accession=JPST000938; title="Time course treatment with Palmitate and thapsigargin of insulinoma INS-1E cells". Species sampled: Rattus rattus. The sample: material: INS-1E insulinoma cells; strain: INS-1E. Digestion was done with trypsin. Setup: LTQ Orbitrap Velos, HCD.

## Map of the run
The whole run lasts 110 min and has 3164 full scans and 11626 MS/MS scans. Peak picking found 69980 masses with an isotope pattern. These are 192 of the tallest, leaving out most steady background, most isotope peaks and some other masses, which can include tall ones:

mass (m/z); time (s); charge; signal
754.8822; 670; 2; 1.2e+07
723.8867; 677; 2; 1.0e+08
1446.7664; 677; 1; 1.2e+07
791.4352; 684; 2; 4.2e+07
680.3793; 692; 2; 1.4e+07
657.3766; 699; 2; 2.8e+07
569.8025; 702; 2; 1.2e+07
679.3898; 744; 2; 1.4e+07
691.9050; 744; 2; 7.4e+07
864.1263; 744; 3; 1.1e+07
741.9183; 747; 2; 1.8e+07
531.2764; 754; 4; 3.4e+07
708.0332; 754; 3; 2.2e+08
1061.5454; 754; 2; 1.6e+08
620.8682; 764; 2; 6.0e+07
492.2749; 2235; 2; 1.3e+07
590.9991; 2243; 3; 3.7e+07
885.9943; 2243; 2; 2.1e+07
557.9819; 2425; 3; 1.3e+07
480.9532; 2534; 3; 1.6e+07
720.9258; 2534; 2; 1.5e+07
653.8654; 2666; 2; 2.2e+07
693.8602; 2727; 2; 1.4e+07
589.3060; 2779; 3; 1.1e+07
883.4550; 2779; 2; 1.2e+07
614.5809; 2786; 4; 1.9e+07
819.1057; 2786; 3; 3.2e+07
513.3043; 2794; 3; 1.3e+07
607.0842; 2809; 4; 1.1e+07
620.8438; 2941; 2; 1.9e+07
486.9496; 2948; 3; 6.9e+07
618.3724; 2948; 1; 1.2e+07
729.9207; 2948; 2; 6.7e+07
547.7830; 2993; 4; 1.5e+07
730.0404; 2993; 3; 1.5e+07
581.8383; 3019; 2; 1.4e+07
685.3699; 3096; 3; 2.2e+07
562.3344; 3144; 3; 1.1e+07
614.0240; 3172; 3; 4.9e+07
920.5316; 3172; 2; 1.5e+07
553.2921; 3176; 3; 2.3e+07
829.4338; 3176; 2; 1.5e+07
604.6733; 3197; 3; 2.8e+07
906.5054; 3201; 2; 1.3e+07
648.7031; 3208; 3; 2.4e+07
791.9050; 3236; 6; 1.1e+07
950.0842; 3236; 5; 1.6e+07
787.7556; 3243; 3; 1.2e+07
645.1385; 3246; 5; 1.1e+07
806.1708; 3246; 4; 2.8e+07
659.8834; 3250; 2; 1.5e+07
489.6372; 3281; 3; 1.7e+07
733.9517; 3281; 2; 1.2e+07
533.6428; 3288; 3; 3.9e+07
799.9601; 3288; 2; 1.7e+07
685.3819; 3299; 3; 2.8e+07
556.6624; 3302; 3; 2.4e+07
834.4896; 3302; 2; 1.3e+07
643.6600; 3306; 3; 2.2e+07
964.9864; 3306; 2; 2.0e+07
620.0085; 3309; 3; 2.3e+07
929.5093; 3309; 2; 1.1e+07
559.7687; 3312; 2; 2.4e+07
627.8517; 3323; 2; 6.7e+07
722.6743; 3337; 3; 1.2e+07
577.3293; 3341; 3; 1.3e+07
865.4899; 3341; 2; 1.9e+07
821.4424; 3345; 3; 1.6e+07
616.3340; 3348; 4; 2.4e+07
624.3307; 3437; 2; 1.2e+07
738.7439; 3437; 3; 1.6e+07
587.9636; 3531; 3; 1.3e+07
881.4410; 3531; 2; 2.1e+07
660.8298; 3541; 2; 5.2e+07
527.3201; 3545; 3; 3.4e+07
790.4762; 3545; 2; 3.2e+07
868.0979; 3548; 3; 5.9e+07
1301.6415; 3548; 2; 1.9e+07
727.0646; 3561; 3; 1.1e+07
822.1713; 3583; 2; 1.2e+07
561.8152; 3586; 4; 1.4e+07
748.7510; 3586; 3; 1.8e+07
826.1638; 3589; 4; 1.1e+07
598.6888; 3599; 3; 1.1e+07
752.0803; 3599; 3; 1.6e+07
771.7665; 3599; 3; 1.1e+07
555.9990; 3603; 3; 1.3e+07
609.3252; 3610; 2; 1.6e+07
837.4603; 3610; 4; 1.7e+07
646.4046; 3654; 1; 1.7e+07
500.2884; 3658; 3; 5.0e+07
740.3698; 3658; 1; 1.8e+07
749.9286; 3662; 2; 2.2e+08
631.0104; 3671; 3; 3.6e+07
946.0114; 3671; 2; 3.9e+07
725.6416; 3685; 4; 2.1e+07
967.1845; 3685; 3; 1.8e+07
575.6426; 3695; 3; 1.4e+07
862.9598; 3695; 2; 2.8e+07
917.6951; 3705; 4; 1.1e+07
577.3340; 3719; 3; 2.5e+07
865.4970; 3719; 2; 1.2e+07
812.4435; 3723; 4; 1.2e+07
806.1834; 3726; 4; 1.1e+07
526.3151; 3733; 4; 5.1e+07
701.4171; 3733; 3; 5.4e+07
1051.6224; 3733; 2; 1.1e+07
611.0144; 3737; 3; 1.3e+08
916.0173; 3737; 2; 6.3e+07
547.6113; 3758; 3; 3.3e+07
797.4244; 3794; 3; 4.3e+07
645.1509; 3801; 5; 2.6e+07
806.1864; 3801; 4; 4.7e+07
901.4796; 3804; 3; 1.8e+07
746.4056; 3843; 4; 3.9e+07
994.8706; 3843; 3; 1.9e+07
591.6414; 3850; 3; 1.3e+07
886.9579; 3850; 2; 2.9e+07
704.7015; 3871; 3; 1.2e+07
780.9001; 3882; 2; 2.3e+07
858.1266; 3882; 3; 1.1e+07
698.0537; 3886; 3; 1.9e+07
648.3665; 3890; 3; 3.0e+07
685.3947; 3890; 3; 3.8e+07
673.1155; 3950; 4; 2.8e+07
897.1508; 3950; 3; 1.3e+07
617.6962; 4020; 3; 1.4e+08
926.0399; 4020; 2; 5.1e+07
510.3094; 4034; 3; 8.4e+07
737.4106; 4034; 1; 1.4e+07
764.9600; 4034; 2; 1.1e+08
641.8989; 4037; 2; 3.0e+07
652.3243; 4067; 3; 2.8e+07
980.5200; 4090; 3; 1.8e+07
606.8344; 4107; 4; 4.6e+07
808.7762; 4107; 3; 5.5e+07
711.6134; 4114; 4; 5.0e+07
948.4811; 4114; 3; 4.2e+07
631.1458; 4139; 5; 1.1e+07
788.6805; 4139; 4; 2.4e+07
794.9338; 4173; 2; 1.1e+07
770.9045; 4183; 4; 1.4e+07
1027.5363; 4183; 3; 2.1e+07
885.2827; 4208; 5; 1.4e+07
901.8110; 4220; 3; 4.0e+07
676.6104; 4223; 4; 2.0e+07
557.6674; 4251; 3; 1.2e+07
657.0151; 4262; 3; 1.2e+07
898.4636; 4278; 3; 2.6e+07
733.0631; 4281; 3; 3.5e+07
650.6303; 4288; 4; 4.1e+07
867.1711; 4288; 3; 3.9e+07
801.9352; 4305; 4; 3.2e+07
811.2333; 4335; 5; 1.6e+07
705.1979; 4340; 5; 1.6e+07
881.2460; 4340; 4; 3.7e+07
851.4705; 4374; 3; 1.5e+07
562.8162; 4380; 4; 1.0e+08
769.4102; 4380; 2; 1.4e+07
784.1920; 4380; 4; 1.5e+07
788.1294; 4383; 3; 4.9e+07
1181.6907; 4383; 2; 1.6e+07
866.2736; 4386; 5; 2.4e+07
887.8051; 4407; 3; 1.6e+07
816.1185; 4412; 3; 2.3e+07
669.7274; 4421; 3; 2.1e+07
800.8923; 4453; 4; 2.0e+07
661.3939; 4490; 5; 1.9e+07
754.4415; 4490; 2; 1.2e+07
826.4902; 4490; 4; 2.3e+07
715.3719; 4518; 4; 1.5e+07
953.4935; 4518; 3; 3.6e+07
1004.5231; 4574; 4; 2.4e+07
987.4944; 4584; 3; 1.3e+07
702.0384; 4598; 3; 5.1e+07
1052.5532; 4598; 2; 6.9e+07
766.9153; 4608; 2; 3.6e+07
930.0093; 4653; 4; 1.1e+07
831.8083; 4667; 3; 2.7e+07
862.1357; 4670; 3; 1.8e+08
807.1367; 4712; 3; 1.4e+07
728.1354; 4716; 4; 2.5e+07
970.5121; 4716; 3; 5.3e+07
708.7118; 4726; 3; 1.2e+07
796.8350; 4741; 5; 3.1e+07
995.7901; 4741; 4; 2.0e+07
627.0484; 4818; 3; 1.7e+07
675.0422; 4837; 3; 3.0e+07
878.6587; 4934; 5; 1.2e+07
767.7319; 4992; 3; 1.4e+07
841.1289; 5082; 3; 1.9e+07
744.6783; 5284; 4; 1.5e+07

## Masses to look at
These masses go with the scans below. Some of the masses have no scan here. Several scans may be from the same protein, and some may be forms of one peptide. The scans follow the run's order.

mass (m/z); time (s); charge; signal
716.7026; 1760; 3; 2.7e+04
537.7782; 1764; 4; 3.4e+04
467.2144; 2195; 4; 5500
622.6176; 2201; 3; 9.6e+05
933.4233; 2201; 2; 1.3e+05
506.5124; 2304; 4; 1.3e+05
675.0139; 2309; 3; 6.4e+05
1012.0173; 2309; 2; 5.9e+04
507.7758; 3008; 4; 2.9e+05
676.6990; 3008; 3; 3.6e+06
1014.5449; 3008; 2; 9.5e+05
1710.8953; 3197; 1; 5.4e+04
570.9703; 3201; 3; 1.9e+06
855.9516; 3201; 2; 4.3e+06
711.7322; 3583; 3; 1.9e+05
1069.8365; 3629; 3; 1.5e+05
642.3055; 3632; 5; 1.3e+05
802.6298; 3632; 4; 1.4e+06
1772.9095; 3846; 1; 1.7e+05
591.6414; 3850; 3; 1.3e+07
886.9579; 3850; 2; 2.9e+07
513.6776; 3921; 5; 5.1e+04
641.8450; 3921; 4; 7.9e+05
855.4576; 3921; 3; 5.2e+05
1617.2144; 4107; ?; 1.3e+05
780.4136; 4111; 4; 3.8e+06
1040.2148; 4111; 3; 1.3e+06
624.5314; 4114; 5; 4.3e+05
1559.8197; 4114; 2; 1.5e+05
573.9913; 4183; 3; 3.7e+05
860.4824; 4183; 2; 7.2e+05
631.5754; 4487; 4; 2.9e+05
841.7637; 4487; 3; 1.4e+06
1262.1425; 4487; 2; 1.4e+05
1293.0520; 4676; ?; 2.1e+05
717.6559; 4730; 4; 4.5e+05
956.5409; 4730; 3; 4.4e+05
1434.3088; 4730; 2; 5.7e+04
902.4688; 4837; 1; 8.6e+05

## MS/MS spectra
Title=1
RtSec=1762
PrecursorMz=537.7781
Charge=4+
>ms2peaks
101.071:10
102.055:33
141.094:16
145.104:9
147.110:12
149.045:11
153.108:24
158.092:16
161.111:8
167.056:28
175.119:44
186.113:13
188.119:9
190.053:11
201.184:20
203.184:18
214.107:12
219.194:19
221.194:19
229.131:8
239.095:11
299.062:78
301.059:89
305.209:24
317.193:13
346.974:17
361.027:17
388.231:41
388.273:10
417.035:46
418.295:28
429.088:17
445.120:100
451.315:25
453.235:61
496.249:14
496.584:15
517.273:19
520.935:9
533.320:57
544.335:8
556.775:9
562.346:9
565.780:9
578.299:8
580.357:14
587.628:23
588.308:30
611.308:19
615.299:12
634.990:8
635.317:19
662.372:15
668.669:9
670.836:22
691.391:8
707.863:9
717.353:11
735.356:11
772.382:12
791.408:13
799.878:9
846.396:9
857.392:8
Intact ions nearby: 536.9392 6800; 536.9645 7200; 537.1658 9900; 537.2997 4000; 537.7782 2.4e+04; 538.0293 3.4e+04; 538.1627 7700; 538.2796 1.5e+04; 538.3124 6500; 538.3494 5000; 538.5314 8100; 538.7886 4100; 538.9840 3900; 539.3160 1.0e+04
Best match: (+304.21)-LDEEARQREEAEAAAR
Match probability: 0.99
Also possible: nothing close
Matched peaks: immonium Q = 101.071, immonium E = 102.055, y_1-NH3 = 158.092, y_1 = 175.119, y_2-NH3 = 229.131, tag ion = 305.209, y_3 = 317.193, y_4 = 388.231, b_1 = 418.295, y_12 3+ = 453.235, y_13 3+ = 496.249, y_13 3+ M+1 = 496.584, y_5 = 517.273, b_10 3+ = 520.935, b_2 = 533.320, y_10-H2O 2+ = 556.775, y_10 2+ = 565.780, b_12 3+ = 587.628, y_6 = 588.308, b_13 3+ = 611.308, b_14 3+ = 634.990, y_11-NH3 2+ = 635.317, b_3 = 662.372, y_12-NH3 2+ = 670.836, b_9-NH3 2+ = 707.863, y_7 = 717.353, y_13-NH3 2+ = 735.356, b_10-NH3 2+ = 772.382, b_4 = 791.408, y_14-NH3 2+ = 799.878, y_8 = 846.396, y_15-NH3 2+ = 857.392

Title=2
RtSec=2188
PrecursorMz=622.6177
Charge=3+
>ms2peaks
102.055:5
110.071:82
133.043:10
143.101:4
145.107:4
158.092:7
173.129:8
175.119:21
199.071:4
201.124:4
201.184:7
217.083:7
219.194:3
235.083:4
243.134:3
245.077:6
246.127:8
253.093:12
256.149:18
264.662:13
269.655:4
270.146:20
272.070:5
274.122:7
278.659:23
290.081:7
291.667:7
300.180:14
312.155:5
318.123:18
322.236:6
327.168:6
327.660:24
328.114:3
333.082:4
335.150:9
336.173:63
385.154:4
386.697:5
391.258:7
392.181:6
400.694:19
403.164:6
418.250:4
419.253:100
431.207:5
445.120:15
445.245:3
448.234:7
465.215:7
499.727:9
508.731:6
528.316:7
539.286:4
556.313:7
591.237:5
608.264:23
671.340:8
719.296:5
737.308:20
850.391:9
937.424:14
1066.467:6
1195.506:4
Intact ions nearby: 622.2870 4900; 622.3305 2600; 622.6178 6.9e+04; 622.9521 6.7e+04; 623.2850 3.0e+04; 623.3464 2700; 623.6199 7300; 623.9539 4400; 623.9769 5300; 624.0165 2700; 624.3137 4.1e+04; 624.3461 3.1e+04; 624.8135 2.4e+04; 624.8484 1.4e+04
Best match: (+304.21)-NHDEESLEC(+57.02)LC(+57.02)R
Match probability: 0.99
Also possible: nothing close
Matched peaks: immonium E = 102.055, immonium H = 110.071, immonium C(cam) = 133.043, y_1-NH3 = 158.092, SL-CO internal = 173.129, y_1 = 175.119, ES-H2O internal = 199.071, SL internal = 201.124, ES internal = 217.083, LE internal = 243.134, DE internal = 245.077, C(+57.02)L-CO internal = 246.127, HD internal = 253.093, b_2-H2O 2+ = 269.655, b_2-NH3 2+ = 270.146, EC(+57.02)-H2O internal = 272.070, C(+57.02)L internal = 274.122, b_2 2+ = 278.659, EC(+57.02) internal = 290.081, y_2-NH3 = 318.123, b_3-H2O 2+ = 327.168, b_3-NH3 2+ = 327.660, y_2 = 335.150, b_3 2+ = 336.173, LEC(+57.02)-H2O internal = 385.154, a_1 = 391.258, b_4-NH3 2+ = 392.181, b_4 2+ = 400.694, LEC(+57.02) internal = 403.164, b_1 = 419.253, y_3-NH3 = 431.207, y_3 = 448.234, b_5 2+ = 465.215, b_6-H2O 2+ = 499.727, b_6 2+ = 508.731, a_2 = 528.316, b_2-NH3 = 539.286, b_2 = 556.313, y_4-NH3 = 591.237, y_4 = 608.264, b_3 = 671.340, y_5-H2O = 719.296, y_5 = 737.308, y_6 = 850.391, y_7 = 937.424, y_8 = 1066.467, y_9 = 1195.506

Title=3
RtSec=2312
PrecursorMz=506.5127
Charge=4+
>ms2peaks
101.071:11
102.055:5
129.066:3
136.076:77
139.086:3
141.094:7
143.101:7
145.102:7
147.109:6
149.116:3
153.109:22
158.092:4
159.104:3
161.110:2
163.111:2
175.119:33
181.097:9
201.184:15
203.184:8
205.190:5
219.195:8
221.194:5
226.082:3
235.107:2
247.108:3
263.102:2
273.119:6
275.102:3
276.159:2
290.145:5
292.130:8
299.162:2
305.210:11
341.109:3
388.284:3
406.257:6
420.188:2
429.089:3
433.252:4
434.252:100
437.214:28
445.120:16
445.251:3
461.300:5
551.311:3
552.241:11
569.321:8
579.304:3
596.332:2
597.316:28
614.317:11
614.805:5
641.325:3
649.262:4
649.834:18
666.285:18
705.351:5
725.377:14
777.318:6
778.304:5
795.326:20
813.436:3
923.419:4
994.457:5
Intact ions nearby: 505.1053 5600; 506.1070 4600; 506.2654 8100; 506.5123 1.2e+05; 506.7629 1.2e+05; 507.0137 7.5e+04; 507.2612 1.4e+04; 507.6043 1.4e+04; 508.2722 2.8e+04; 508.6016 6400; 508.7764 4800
Best match: (+304.21)-EYQAK(+304.21)ENDFDR
Match probability: 0.99
Also possible: nothing close
Matched peaks: immonium Q = 101.071, immonium E = 102.055, immonium Y = 136.076, y_1-NH3 = 158.092, y_1 = 175.119, DF-CO internal = 235.107, DF internal = 263.102, y_2-NH3 = 273.119, y_2 = 290.145, YQ internal = 292.130, tag ion = 305.210, a_1 = 406.257, y_3-NH3 = 420.188, b_1 = 434.252, y_3 = 437.214, y_4 = 552.241, a_2 = 569.321, b_2-H2O = 579.304, b_2 = 597.316, y_7 2+ = 614.317, y_8-NH3 2+ = 641.325, y_5-NH3 = 649.262, y_8 2+ = 649.834, y_5 = 666.285, y_9-NH3 2+ = 705.351, b_3 = 725.377, y_6-H2O = 777.318, y_6-NH3 = 778.304, y_6 = 795.326

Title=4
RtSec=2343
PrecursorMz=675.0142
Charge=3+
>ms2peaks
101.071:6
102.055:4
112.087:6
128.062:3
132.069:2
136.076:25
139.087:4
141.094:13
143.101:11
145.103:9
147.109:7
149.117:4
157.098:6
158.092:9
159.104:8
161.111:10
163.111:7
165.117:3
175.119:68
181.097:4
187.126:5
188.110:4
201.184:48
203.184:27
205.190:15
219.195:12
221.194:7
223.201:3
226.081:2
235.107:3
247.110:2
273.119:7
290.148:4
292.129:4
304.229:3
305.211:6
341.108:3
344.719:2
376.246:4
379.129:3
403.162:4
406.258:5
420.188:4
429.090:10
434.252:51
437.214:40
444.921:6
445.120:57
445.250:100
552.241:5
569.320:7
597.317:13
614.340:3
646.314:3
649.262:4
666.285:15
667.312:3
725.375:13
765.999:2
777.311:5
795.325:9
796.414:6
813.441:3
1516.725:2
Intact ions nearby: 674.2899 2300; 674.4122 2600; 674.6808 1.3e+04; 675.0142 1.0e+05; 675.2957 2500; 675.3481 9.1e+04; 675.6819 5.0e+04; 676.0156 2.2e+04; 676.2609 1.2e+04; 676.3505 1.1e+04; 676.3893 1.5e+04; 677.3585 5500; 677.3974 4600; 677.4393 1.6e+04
The same neutral mass as scan 3, in a different charge state. Recurring here: that scan's b_2, b_3, y_1, y_2, y_3, y_4, y_5 and y_6.
Best match: (+304.21)-EYQAK(+304.21)ENDFDR
Match probability: 0.99
Also possible: nothing close
Matched peaks: immonium Q = 101.071, immonium E = 102.055, immonium R-NH3 = 112.087, immonium Y = 136.076, y_1-NH3 = 158.092, y_1 = 175.119, y_2-NH3 = 273.119, y_2 = 290.148, tag ion = 305.211, a_1 = 406.258, y_3-NH3 = 420.188, b_1 = 434.252, y_3 = 437.214, y_4 = 552.241, a_2 = 569.320, b_2 = 597.317, y_5-NH3 = 649.262, y_5 = 666.285, b_3 = 725.375, y_6-H2O = 777.311, y_6 = 795.325, b_4 = 796.414

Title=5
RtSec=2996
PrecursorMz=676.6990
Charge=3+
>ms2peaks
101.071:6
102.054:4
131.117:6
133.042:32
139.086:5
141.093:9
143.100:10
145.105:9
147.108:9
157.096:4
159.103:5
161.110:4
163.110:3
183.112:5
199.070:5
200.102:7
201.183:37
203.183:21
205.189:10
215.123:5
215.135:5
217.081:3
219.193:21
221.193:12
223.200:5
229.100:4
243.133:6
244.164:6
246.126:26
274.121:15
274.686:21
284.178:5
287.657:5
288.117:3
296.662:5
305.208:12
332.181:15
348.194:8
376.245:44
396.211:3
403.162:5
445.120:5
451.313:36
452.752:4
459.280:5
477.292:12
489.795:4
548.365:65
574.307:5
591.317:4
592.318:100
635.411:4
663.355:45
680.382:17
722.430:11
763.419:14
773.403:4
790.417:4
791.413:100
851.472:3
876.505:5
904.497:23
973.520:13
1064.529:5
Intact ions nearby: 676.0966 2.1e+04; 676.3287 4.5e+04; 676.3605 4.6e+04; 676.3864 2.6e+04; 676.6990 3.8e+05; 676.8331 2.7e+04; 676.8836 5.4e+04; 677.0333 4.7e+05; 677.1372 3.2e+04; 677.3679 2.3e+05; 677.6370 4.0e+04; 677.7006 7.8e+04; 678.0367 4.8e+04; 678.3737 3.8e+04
Best match: (+304.21)-ATDAQLC(+57.02)LESSPK(+304.21)
Match probability: 0.99
Also possible: nothing close
Matched peaks: immonium Q = 101.071, immonium E = 102.054, immonium C(cam) = 133.042, TD-H2O internal = 199.070, AQ internal = 200.102, LE-CO internal = 215.135, TD internal = 217.081, LE internal = 243.133, LC(+57.02)-CO internal = 246.126, LC(+57.02) internal = 274.121, y_2 2+ = 274.686, TDA internal = 288.117, tag ion = 305.208, b_1 = 376.245, C(+57.02)LE internal = 403.162, y_1 = 451.313, b_2-H2O = 459.280, b_2 = 477.292, y_2 = 548.365, b_3-H2O = 574.307, b_3 = 592.318, b_4 = 663.355, y_4 = 722.430, a_5 = 763.419, b_5-H2O = 773.403, b_5 = 791.413, y_5 = 851.472, a_6 = 876.505, b_6 = 904.497, b_7 = 1064.529

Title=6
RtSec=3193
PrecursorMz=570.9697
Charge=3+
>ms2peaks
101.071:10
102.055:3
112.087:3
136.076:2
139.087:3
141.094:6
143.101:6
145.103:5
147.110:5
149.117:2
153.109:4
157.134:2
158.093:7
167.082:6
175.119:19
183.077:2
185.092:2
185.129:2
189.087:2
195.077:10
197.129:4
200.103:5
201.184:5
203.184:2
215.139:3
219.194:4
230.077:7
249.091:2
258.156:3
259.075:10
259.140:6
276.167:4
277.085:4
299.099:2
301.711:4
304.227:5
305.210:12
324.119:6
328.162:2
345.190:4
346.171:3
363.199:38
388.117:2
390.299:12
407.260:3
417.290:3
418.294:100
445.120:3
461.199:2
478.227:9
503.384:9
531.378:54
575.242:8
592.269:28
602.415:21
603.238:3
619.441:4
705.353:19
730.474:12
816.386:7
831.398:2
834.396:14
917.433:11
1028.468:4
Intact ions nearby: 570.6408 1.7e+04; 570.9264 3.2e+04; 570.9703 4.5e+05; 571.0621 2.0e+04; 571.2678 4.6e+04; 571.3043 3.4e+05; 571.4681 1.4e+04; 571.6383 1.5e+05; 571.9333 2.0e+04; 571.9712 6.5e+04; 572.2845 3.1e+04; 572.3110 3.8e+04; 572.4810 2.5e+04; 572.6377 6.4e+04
Best match: (+304.21)-LLAQM(+15.99)EINDSTR
Match probability: 0.99
Also possible: nothing close
Matched peaks: immonium Q = 101.071, immonium E = 102.055, immonium R-NH3 = 112.087, LA-CO internal = 157.134, y_1-NH3 = 158.093, y_1 = 175.119, LA internal = 185.129, ST internal = 189.087, AQ internal = 200.103, ND internal = 230.077, M(+15.99)E-CO internal = 249.091, y_2-H2O = 258.156, M(+15.99)E-H2O internal = 259.075, y_2-NH3 = 259.140, y_2 = 276.167, M(+15.99)E internal = 277.085, tag ion = 305.210, y_3-H2O = 345.190, y_3-NH3 = 346.171, y_3 = 363.199, a_1 = 390.299, b_1 = 418.294, y_4-NH3 = 461.199, y_4 = 478.227, a_2 = 503.384, b_2 = 531.378, y_5-NH3 = 575.242, y_5 = 592.269, b_3 = 602.415, y_6 = 705.353, b_4 = 730.474, y_7-H2O = 816.386, y_7 = 834.396, y_8-CH4SO = 917.433

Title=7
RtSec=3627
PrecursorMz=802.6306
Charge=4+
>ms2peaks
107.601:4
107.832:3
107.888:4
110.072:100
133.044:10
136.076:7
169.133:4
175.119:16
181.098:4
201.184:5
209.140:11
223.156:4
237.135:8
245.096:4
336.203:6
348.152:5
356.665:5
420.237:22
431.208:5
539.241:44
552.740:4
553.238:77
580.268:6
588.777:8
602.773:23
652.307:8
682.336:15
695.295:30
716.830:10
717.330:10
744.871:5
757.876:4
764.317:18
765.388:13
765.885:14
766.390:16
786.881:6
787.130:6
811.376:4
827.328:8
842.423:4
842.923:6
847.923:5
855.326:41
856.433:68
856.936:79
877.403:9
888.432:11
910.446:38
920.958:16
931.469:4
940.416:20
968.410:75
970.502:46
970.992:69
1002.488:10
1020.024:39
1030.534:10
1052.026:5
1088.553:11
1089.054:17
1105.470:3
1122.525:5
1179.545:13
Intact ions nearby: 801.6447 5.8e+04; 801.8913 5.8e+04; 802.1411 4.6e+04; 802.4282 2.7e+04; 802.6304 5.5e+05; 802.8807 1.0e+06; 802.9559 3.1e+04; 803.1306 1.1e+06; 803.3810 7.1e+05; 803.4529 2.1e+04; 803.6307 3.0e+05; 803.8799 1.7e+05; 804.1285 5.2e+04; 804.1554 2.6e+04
Best match: (+304.21)-DC(+57.02)DC(+57.02)LHVVEPM(+15.99)PVRGPDVEAYC(+57.02)LR
Match probability: 0.99
Also possible: nothing close
Matched peaks: immonium H = 110.072, immonium C(cam) = 133.044, immonium Y = 136.076, y_1 = 175.119, HV-CO internal = 209.140, HV internal = 237.135, PM(+15.99) internal = 245.096, HVV internal = 336.203, b_1 = 420.237, y_3-NH3 = 431.208, b_6 2+ = 553.238, b_2 = 580.268, b_7 2+ = 602.773, b_8 2+ = 652.307, y_5 = 682.336, b_3 = 695.295, b_9 2+ = 716.830, b_9 2+ M+1 = 717.330, y_13-NH3 2+ = 757.876, y_13 2+ = 766.390, y_6 = 811.376, a_4 = 827.328, b_4 = 855.326, y_15-CH4SO 2+ = 856.433, y_15-CH4SO 2+ M+1 = 856.936, y_15 2+ = 888.432, y_7 = 910.446, a_5 = 940.416, b_5 = 968.410, y_17 2+ = 1002.488, y_18-CH4SO 2+ = 1020.024, y_18 2+ = 1052.026, b_6 = 1105.470, y_9 = 1122.525, y_10 = 1179.545

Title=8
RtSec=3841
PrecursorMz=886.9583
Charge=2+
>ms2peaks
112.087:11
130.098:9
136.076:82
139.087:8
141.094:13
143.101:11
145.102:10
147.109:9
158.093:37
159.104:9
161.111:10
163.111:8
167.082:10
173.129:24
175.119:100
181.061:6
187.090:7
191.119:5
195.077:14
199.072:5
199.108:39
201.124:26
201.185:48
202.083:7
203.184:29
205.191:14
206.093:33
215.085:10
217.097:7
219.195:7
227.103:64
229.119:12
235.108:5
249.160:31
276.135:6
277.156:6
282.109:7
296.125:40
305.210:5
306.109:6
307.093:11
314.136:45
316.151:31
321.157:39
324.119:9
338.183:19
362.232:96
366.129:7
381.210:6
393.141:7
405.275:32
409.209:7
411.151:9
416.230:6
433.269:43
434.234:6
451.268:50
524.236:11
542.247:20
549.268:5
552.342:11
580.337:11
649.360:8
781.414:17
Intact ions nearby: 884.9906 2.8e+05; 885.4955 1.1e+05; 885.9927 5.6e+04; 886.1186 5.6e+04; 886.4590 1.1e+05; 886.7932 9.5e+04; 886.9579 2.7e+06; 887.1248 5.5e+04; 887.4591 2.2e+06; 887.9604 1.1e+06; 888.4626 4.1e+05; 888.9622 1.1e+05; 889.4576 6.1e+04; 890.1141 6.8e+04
Best match: (+304.21)-GAFSNPESLDLYR
Match probability: 0.99
Also possible: nothing close
Matched peaks: immonium R-NH3 = 112.087, immonium Y = 136.076, y_1-NH3 = 158.093, SL-CO internal = 173.129, y_1 = 175.119, PE-CO internal = 199.108, SL internal = 201.124, SN internal = 202.083, FS-H2O internal = 217.097, PE internal = 227.103, LD internal = 229.119, FS internal = 235.108, LY-CO internal = 249.160, LY internal = 277.156, PES-H2O internal = 296.125, tag ion = 305.210, PES internal = 314.136, SLD internal = 316.151, y_2-NH3 = 321.157, y_2 = 338.183, b_1 = 362.232, a_2 = 405.275, b_2 = 433.269, y_3-NH3 = 434.234, y_3 = 451.268, PESLD internal = 542.247, y_4-NH3 = 549.268, a_3 = 552.342, b_3 = 580.337, b_4-H2O = 649.360, b_5 = 781.414

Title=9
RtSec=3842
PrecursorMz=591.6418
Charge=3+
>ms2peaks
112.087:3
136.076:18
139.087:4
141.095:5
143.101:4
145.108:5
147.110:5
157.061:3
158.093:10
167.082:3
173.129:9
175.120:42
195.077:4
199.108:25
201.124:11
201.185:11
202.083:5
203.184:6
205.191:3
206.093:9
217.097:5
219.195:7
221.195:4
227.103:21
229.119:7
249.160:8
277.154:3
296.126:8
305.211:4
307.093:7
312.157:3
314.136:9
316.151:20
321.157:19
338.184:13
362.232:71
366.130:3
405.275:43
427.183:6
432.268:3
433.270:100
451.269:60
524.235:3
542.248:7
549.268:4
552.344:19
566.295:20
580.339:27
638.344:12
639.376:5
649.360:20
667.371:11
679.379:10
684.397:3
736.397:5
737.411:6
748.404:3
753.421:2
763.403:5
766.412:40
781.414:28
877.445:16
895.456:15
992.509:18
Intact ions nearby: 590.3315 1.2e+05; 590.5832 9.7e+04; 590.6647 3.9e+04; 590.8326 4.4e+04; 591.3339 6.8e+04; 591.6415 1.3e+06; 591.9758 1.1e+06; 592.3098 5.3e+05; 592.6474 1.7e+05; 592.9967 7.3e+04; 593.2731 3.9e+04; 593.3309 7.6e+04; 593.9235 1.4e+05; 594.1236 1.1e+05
The same neutral mass as scan 8, at another charge and at about the same time. Recurring here: that scan's b_1, b_2, b_3, b_5, y_1, y_2 and y_3.
Best match: (+304.21)-GAFSNPESLDLYR
Match probability: 0.99
Also possible: nothing close
Matched peaks: immonium R-NH3 = 112.087, immonium Y = 136.076, y_1-NH3 = 158.093, SL-CO internal = 173.129, y_1 = 175.120, PE-CO internal = 199.108, SL internal = 201.124, SN internal = 202.083, PE internal = 227.103, LD internal = 229.119, LY-CO internal = 249.160, LY internal = 277.154, PES-H2O internal = 296.126, tag ion = 305.211, PES internal = 314.136, SLD internal = 316.151, y_2-NH3 = 321.157, y_2 = 338.184, b_1 = 362.232, a_2 = 405.275, b_2 = 433.270, y_3 = 451.269, PESLD internal = 542.248, y_4-NH3 = 549.268, a_3 = 552.344, y_4 = 566.295, b_3 = 580.339, a_4 = 639.376, b_4-H2O = 649.360, b_4 = 667.371, y_5 = 679.379, y_6-H2O = 748.404, a_5 = 753.421, b_5-H2O = 763.403, y_6 = 766.412, b_5 = 781.414, y_7-H2O = 877.445, y_7 = 895.456, y_8 = 992.509

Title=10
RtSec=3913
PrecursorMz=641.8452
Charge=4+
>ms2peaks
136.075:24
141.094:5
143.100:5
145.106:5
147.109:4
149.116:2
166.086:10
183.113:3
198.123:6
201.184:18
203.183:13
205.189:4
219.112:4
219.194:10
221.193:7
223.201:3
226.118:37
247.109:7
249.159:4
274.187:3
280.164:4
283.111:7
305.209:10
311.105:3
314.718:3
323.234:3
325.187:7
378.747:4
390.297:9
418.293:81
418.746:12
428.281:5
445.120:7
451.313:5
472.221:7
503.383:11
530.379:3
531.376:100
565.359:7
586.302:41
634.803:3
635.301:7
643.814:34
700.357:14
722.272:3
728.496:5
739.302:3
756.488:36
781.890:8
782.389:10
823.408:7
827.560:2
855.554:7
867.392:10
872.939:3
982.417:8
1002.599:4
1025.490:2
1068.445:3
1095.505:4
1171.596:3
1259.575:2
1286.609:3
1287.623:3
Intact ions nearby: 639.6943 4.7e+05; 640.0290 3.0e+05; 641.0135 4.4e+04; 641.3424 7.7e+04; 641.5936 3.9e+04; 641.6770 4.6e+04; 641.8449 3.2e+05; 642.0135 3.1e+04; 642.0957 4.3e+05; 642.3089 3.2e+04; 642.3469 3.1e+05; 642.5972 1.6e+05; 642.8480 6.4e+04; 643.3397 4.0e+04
Best match: (+304.21)-LLPQVM(+15.99)YLDGYDRDNK(+304.21)
Match probability: 0.99
Also possible: nothing close
Matched peaks: immonium Y = 136.075, PQ-CO internal = 198.123, VM(+15.99)-CO internal = 219.112, PQ internal = 226.118, VM(+15.99) internal = 247.109, M(+15.99)Y-CO internal = 283.111, tag ion = 305.209, M(+15.99)Y internal = 311.105, PQV internal = 325.187, a_1 = 390.297, b_1 = 418.293, y_4 2+ = 418.746, y_1 = 451.313, PQVM(+15.99) internal = 472.221, a_2 = 503.383, b_2 = 531.376, y_2 = 565.359, y_7 2+ = 586.302, y_8-H2O 2+ = 634.803, y_8-NH3 2+ = 635.301, y_8 2+ = 643.814, y_9 2+ = 700.357, a_4 = 728.496, b_4 = 756.488, y_10 2+ = 781.890, y_10 2+ M+1 = 782.389, a_5 = 827.560, b_5 = 855.554, b_6 = 1002.599, y_7 = 1171.596, y_8 = 1286.609, y_8 M+1 = 1287.623

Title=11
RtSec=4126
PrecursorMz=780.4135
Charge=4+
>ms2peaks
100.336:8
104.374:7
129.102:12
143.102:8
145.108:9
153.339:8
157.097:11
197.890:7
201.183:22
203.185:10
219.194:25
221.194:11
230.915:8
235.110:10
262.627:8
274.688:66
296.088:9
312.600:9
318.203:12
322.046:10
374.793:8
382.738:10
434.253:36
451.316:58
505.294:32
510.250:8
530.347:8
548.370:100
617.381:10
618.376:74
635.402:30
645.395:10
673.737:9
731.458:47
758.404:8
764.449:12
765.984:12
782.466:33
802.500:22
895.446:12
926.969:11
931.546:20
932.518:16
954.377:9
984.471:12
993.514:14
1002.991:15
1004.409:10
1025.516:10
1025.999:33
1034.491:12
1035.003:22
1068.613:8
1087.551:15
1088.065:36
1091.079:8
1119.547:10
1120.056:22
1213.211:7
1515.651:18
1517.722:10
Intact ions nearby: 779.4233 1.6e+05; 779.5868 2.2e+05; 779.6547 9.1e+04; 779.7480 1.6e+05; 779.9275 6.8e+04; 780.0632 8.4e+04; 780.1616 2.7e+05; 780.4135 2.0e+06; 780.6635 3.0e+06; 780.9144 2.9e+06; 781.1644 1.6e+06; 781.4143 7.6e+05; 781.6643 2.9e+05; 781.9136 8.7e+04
Best match: (+304.21)-EALLAEM(+15.99)GVAM(+15.99)REDGGTLGVFSPK(+304.21)
Match probability: 0.99
Also possible: nothing close
Matched peaks: GV-CO internal = 129.102, GV internal = 157.097, FS internal = 235.110, y_2 2+ = 274.688, y_3 2+ = 318.203, y_4-H2O 2+ = 382.738, b_1 = 434.253, y_1 = 451.316, b_2 = 505.294, y_2 = 548.370, y_3-H2O = 617.381, b_3 = 618.376, y_3 = 635.402, b_4 = 731.458, y_4-H2O = 764.449, y_4 = 782.466, b_5 = 802.500, b_14 2+ = 926.969, b_6 = 931.546, b_17-H2O 2+ = 1025.516, b_17-NH3 2+ = 1025.999, b_17 2+ = 1034.491, b_17 2+ M+1 = 1035.003, b_19 2+ = 1119.547, b_19 2+ M+1 = 1120.056

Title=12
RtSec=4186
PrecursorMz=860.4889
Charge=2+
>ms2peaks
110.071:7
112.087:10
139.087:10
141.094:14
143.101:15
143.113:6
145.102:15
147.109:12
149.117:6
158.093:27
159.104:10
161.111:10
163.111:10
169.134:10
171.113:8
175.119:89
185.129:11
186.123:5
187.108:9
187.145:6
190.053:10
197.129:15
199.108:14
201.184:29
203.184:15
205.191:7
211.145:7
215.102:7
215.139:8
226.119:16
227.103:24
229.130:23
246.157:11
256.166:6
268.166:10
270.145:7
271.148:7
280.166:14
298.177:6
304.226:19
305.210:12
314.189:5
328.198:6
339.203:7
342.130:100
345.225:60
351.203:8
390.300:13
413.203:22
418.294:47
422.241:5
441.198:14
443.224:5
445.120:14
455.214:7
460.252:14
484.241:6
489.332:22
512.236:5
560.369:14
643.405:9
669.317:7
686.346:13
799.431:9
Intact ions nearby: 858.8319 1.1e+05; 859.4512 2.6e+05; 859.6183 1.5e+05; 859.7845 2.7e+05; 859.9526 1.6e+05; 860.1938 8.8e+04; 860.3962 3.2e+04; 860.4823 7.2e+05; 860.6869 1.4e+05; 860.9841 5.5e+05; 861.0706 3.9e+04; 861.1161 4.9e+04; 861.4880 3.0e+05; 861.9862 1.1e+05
Best match: (+304.21)-LAAM(+15.99)LTLPEDVAR
Match probability: 0.90
Also possible: nothing close
Matched peaks: immonium R-NH3 = 112.087, y_1-NH3 = 158.093, y_1 = 175.119, y_2-NH3 = 229.130, y_2 = 246.157, tag ion = 305.210, y_3-NH3 = 328.198, PED internal = 342.130, y_3 = 345.225, a_1 = 390.300, b_1 = 418.294, PEDV internal = 441.198, y_4-NH3 = 443.224, LPED internal = 455.214, y_4 = 460.252, b_2 = 489.332, PEDVA internal = 512.236, b_3 = 560.369, b_4-CH4SO = 643.405, y_6-NH3 = 669.317, y_6 = 686.346, y_7 = 799.431

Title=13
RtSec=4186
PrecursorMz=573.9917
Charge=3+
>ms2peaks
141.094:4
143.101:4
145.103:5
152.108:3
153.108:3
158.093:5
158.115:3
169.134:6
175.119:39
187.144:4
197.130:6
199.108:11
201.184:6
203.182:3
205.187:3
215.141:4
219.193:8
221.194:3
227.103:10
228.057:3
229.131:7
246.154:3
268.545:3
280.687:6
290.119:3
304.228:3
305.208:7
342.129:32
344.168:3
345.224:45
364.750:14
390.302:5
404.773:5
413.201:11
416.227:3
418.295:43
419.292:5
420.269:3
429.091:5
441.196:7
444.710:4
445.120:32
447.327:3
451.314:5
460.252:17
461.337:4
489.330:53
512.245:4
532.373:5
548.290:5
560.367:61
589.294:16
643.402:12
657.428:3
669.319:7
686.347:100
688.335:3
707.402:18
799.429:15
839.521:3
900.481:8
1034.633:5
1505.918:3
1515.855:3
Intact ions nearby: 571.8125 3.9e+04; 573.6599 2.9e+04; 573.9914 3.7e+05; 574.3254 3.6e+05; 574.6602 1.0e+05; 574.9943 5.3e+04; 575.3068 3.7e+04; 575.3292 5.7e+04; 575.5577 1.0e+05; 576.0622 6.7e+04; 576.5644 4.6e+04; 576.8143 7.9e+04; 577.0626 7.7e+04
Same neutral mass as scan 12, at another charge and at about the same time. Recurring here: that scan's b_2, b_3, y_1, y_2, y_3, y_4, y_6 and y_7.
Best match: (+304.21)-LAAM(+15.99)LTLPEDVAR
Match probability: 0.99
Also possible: nothing close
Matched peaks: y_1-NH3 = 158.093, y_1 = 175.119, LT-CO internal = 187.144, LT-H2O internal = 197.130, PE-CO internal = 199.108, LT internal = 215.141, PE internal = 227.103, y_2-NH3 = 229.131, y_2 = 246.154, AAM(+15.99) internal = 290.119, tag ion = 305.208, PED internal = 342.129, y_3 = 345.224, a_1 = 390.302, b_1 = 418.295, b_1 M+1 = 419.292, PEDV internal = 441.196, y_4 = 460.252, a_2 = 461.337, b_2 = 489.330, a_3 = 532.373, b_3 = 560.367, y_5 = 589.294, b_4-CH4SO = 643.402, y_6-NH3 = 669.319, y_6 = 686.347, b_4 = 707.402, y_7 = 799.429, y_8 = 900.481, b_7 = 1034.633

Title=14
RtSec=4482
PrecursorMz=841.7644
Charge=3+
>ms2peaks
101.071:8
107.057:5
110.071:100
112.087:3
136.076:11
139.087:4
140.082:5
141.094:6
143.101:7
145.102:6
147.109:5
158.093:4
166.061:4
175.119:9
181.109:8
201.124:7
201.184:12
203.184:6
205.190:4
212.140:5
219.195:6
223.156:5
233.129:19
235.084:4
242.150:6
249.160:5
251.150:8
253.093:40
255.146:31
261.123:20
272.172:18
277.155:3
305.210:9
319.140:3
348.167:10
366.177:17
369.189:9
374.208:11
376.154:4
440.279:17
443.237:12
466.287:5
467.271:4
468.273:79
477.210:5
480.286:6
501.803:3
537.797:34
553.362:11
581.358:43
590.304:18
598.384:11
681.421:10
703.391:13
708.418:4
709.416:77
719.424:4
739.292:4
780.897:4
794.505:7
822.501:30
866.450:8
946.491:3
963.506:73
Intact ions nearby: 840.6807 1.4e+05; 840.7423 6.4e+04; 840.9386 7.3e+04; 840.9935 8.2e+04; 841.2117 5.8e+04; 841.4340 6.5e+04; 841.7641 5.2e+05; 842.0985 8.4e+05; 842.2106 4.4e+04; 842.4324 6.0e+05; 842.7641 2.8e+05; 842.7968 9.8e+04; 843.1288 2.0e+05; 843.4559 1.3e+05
Best match: (+304.21)-YLQLHDLEEDPYLFGNPR
Match probability: 0.99
Also possible: nothing close
Matched peaks: immonium Q = 101.071, immonium H = 110.071, immonium R-NH3 = 112.087, immonium Y = 136.076, y_1-NH3 = 158.093, y_1 = 175.119, LH-CO internal = 223.156, PY-CO internal = 233.129, LQ internal = 242.150, YL-CO internal = 249.160, LH internal = 251.150, HD internal = 253.093, y_2-NH3 = 255.146, PY internal = 261.123, y_2 = 272.172, YL internal = 277.155, tag ion = 305.210, FGN internal = 319.140, LHD internal = 366.177, y_3-NH3 = 369.189, PYL internal = 374.208, DPY internal = 376.154, a_1 = 440.279, y_4 = 443.237, b_1 = 468.273, b_5 2+ = 480.286, b_6 2+ = 537.797, a_2 = 553.362, b_2 = 581.358, y_5 = 590.304, a_3 = 681.421, y_6 = 703.391, b_3 = 709.416, b_10 2+ = 780.897, a_4 = 794.505, b_4 = 822.501, y_7 = 866.450, y_8-NH3 = 946.491, y_8 = 963.506

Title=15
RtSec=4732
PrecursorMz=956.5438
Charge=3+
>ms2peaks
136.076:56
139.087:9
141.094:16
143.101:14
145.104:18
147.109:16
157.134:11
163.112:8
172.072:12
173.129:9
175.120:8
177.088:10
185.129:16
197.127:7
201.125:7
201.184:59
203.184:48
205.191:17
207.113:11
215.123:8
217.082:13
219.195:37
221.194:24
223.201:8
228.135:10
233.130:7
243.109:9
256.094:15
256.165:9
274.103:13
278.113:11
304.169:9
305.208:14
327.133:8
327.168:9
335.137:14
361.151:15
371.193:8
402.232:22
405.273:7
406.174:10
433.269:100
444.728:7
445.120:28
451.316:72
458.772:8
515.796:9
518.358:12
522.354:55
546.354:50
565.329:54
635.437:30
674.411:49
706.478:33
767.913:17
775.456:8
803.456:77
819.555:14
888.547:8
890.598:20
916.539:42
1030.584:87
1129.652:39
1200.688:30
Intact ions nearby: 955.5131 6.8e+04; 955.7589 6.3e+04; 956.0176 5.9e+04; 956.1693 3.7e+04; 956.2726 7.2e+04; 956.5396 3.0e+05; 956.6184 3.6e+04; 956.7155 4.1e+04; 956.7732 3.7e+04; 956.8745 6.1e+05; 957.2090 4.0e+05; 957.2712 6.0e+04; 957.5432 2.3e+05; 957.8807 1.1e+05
Best match: (+304.21)-QLQELNVAYNGAGDTVALALAK(+304.21)
Match probability: 0.99
Also possible: nothing close
Matched peaks: immonium Y = 136.076, AL-CO internal = 157.134, NG internal = 172.072, TV-CO internal = 173.129, AL internal = 185.129, TV internal = 201.125, DT internal = 217.082, LN internal = 228.135, NGA internal = 243.109, GDT-H2O internal = 256.094, ALA internal = 256.165, GDT internal = 274.103, YN internal = 278.113, tag ion = 305.208, YNG internal = 335.137, LQE internal = 371.193, a_1 = 405.273, AYNG internal = 406.174, b_1 = 433.269, y_1 = 451.316, a_2 = 518.358, y_2 = 522.354, b_2 = 546.354, y_3 = 635.437, b_3 = 674.411, y_4 = 706.478, a_4 = 775.456, b_4 = 803.456, y_5 = 819.555, a_5 = 888.547, y_6 = 890.598, b_5 = 916.539, b_6 = 1030.584, b_7 = 1129.652, b_8 = 1200.688

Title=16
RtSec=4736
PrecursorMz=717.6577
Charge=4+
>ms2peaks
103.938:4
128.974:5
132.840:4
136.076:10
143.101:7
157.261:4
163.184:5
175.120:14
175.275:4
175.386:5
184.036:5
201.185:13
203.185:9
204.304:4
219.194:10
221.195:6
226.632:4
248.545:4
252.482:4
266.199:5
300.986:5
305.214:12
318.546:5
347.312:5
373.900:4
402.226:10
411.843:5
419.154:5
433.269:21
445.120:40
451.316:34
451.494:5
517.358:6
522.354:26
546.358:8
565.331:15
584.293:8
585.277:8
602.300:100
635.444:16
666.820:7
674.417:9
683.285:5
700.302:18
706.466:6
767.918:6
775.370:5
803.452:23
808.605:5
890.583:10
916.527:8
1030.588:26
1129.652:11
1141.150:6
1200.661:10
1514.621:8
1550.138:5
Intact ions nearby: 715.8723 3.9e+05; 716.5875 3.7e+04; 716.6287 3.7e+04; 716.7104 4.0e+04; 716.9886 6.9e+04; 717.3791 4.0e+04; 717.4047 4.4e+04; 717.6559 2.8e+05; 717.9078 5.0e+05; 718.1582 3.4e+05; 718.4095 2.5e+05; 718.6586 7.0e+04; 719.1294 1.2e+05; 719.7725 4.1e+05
Same neutral mass as scan 15, at another charge and at about the same time. Recurring here: scan 15's b_5, b_6, b_7, y_1, y_2, y_3, y_4 and y_6.
Best match: (+304.21)-QLQELNVAYNGAGDTVALALAK(+304.21)
Match probability: 0.99
Also possible: nothing close
Matched peaks: immonium Y = 136.076, tag ion = 305.214, b_1 = 433.269, y_1 = 451.316, y_2 = 522.354, b_2 = 546.358, y_3 = 635.444, b_3 = 674.417, y_4 = 706.466, b_4 = 803.452, y_6 = 890.583, b_5 = 916.527, b_6 = 1030.588, b_7 = 1129.652, b_8 = 1200.661

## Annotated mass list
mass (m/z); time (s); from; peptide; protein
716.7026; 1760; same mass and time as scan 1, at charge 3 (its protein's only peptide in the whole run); (+304.21)-LDEEARQREEAEAAAR; Nefh (rests on one peptide)
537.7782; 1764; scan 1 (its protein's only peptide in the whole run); (+304.21)-LDEEARQREEAEAAAR; Nefh (rests on one peptide)
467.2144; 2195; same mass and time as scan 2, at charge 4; (+304.21)-NHDEESLEC(+57.02)LC(+57.02)R; Eif4g1
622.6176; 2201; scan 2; (+304.21)-NHDEESLEC(+57.02)LC(+57.02)R; Eif4g1
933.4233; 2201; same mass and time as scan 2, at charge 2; (+304.21)-NHDEESLEC(+57.02)LC(+57.02)R; Eif4g1
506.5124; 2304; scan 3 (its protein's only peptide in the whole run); (+304.21)-EYQAK(+304.21)ENDFDR; Coatomer subunit epsilon (A6KA60) (rests on one peptide)
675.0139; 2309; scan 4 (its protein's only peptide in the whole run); (+304.21)-EYQAK(+304.21)ENDFDR; Coatomer subunit epsilon (A6KA60) (rests on one peptide)
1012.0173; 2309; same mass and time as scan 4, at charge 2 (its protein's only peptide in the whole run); (+304.21)-EYQAK(+304.21)ENDFDR; Coatomer subunit epsilon (A6KA60) (rests on one peptide)
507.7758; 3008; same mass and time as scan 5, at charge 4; (+304.21)-ATDAQLC(+57.02)LESSPK(+304.21); Nbea
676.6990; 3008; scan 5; (+304.21)-ATDAQLC(+57.02)LESSPK(+304.21); Nbea
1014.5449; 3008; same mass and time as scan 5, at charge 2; (+304.21)-ATDAQLC(+57.02)LESSPK(+304.21); Nbea
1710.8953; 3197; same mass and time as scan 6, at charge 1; (+304.21)-LLAQM(+15.99)EINDSTR; Nbea
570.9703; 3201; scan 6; (+304.21)-LLAQM(+15.99)EINDSTR; Nbea
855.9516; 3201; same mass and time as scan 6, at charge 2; (+304.21)-LLAQM(+15.99)EINDSTR; Nbea
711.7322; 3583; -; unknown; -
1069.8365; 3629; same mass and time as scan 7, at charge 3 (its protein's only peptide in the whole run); (+304.21)-DC(+57.02)DC(+57.02)LHVVEPM(+15.99)PVRGPDVEAYC(+57.02)LR; Tmem9b (rests on one peptide)
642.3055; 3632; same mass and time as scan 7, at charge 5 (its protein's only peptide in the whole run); (+304.21)-DC(+57.02)DC(+57.02)LHVVEPM(+15.99)PVRGPDVEAYC(+57.02)LR; Tmem9b (rests on one peptide)
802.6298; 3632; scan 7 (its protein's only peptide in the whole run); (+304.21)-DC(+57.02)DC(+57.02)LHVVEPM(+15.99)PVRGPDVEAYC(+57.02)LR; Tmem9b (rests on one peptide)
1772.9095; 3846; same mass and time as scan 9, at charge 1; (+304.21)-GAFSNPESLDLYR; Aacs
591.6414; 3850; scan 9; (+304.21)-GAFSNPESLDLYR; Aacs
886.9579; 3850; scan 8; (+304.21)-GAFSNPESLDLYR; Aacs
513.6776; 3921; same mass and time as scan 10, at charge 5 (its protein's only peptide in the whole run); (+304.21)-LLPQVM(+15.99)YLDGYDRDNK(+304.21); Anp32a (rests on one peptide)
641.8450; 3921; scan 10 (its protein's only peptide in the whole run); (+304.21)-LLPQVM(+15.99)YLDGYDRDNK(+304.21); Anp32a (rests on one peptide)
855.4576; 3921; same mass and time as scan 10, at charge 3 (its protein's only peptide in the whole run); (+304.21)-LLPQVM(+15.99)YLDGYDRDNK(+304.21); Anp32a (rests on one peptide)
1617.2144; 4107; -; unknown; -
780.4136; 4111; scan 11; (+304.21)-EALLAEM(+15.99)GVAM(+15.99)REDGGTLGVFSPK(+304.21); Kif1a
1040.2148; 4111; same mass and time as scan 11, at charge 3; (+304.21)-EALLAEM(+15.99)GVAM(+15.99)REDGGTLGVFSPK(+304.21); Kif1a
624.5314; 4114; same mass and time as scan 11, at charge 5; (+304.21)-EALLAEM(+15.99)GVAM(+15.99)REDGGTLGVFSPK(+304.21); Kif1a
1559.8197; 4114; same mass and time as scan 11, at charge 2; (+304.21)-EALLAEM(+15.99)GVAM(+15.99)REDGGTLGVFSPK(+304.21); Kif1a
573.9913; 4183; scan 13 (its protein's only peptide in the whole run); (+304.21)-LAAM(+15.99)LTLPEDVAR; Pdp2 (rests on one peptide)
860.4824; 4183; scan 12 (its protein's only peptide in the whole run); (+304.21)-LAAM(+15.99)LTLPEDVAR; Pdp2 (rests on one peptide)
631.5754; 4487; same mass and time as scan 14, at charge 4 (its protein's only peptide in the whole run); (+304.21)-YLQLHDLEEDPYLFGNPR; Ids (rests on one peptide)
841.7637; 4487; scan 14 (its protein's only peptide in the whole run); (+304.21)-YLQLHDLEEDPYLFGNPR; Ids (rests on one peptide)
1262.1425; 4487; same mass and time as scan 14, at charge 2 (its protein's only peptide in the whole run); (+304.21)-YLQLHDLEEDPYLFGNPR; Ids (rests on one peptide)
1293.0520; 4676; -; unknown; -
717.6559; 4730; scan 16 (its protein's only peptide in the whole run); (+304.21)-QLQELNVAYNGAGDTVALALAK(+304.21); Nlrx1 (rests on one peptide)
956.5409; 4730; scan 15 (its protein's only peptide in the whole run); (+304.21)-QLQELNVAYNGAGDTVALALAK(+304.21); Nlrx1 (rests on one peptide)
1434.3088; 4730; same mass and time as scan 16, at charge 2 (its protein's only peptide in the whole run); (+304.21)-QLQELNVAYNGAGDTVALALAK(+304.21); Nlrx1 (rests on one peptide)
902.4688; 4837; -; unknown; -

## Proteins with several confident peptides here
- Scans 5 and 6: 2 peptides of Neurobeachin (Nbea, A0A8I6AP41, Rattus norvegicus). These scans cover residues 443-455 and 2865-2876 of its 2956 residues.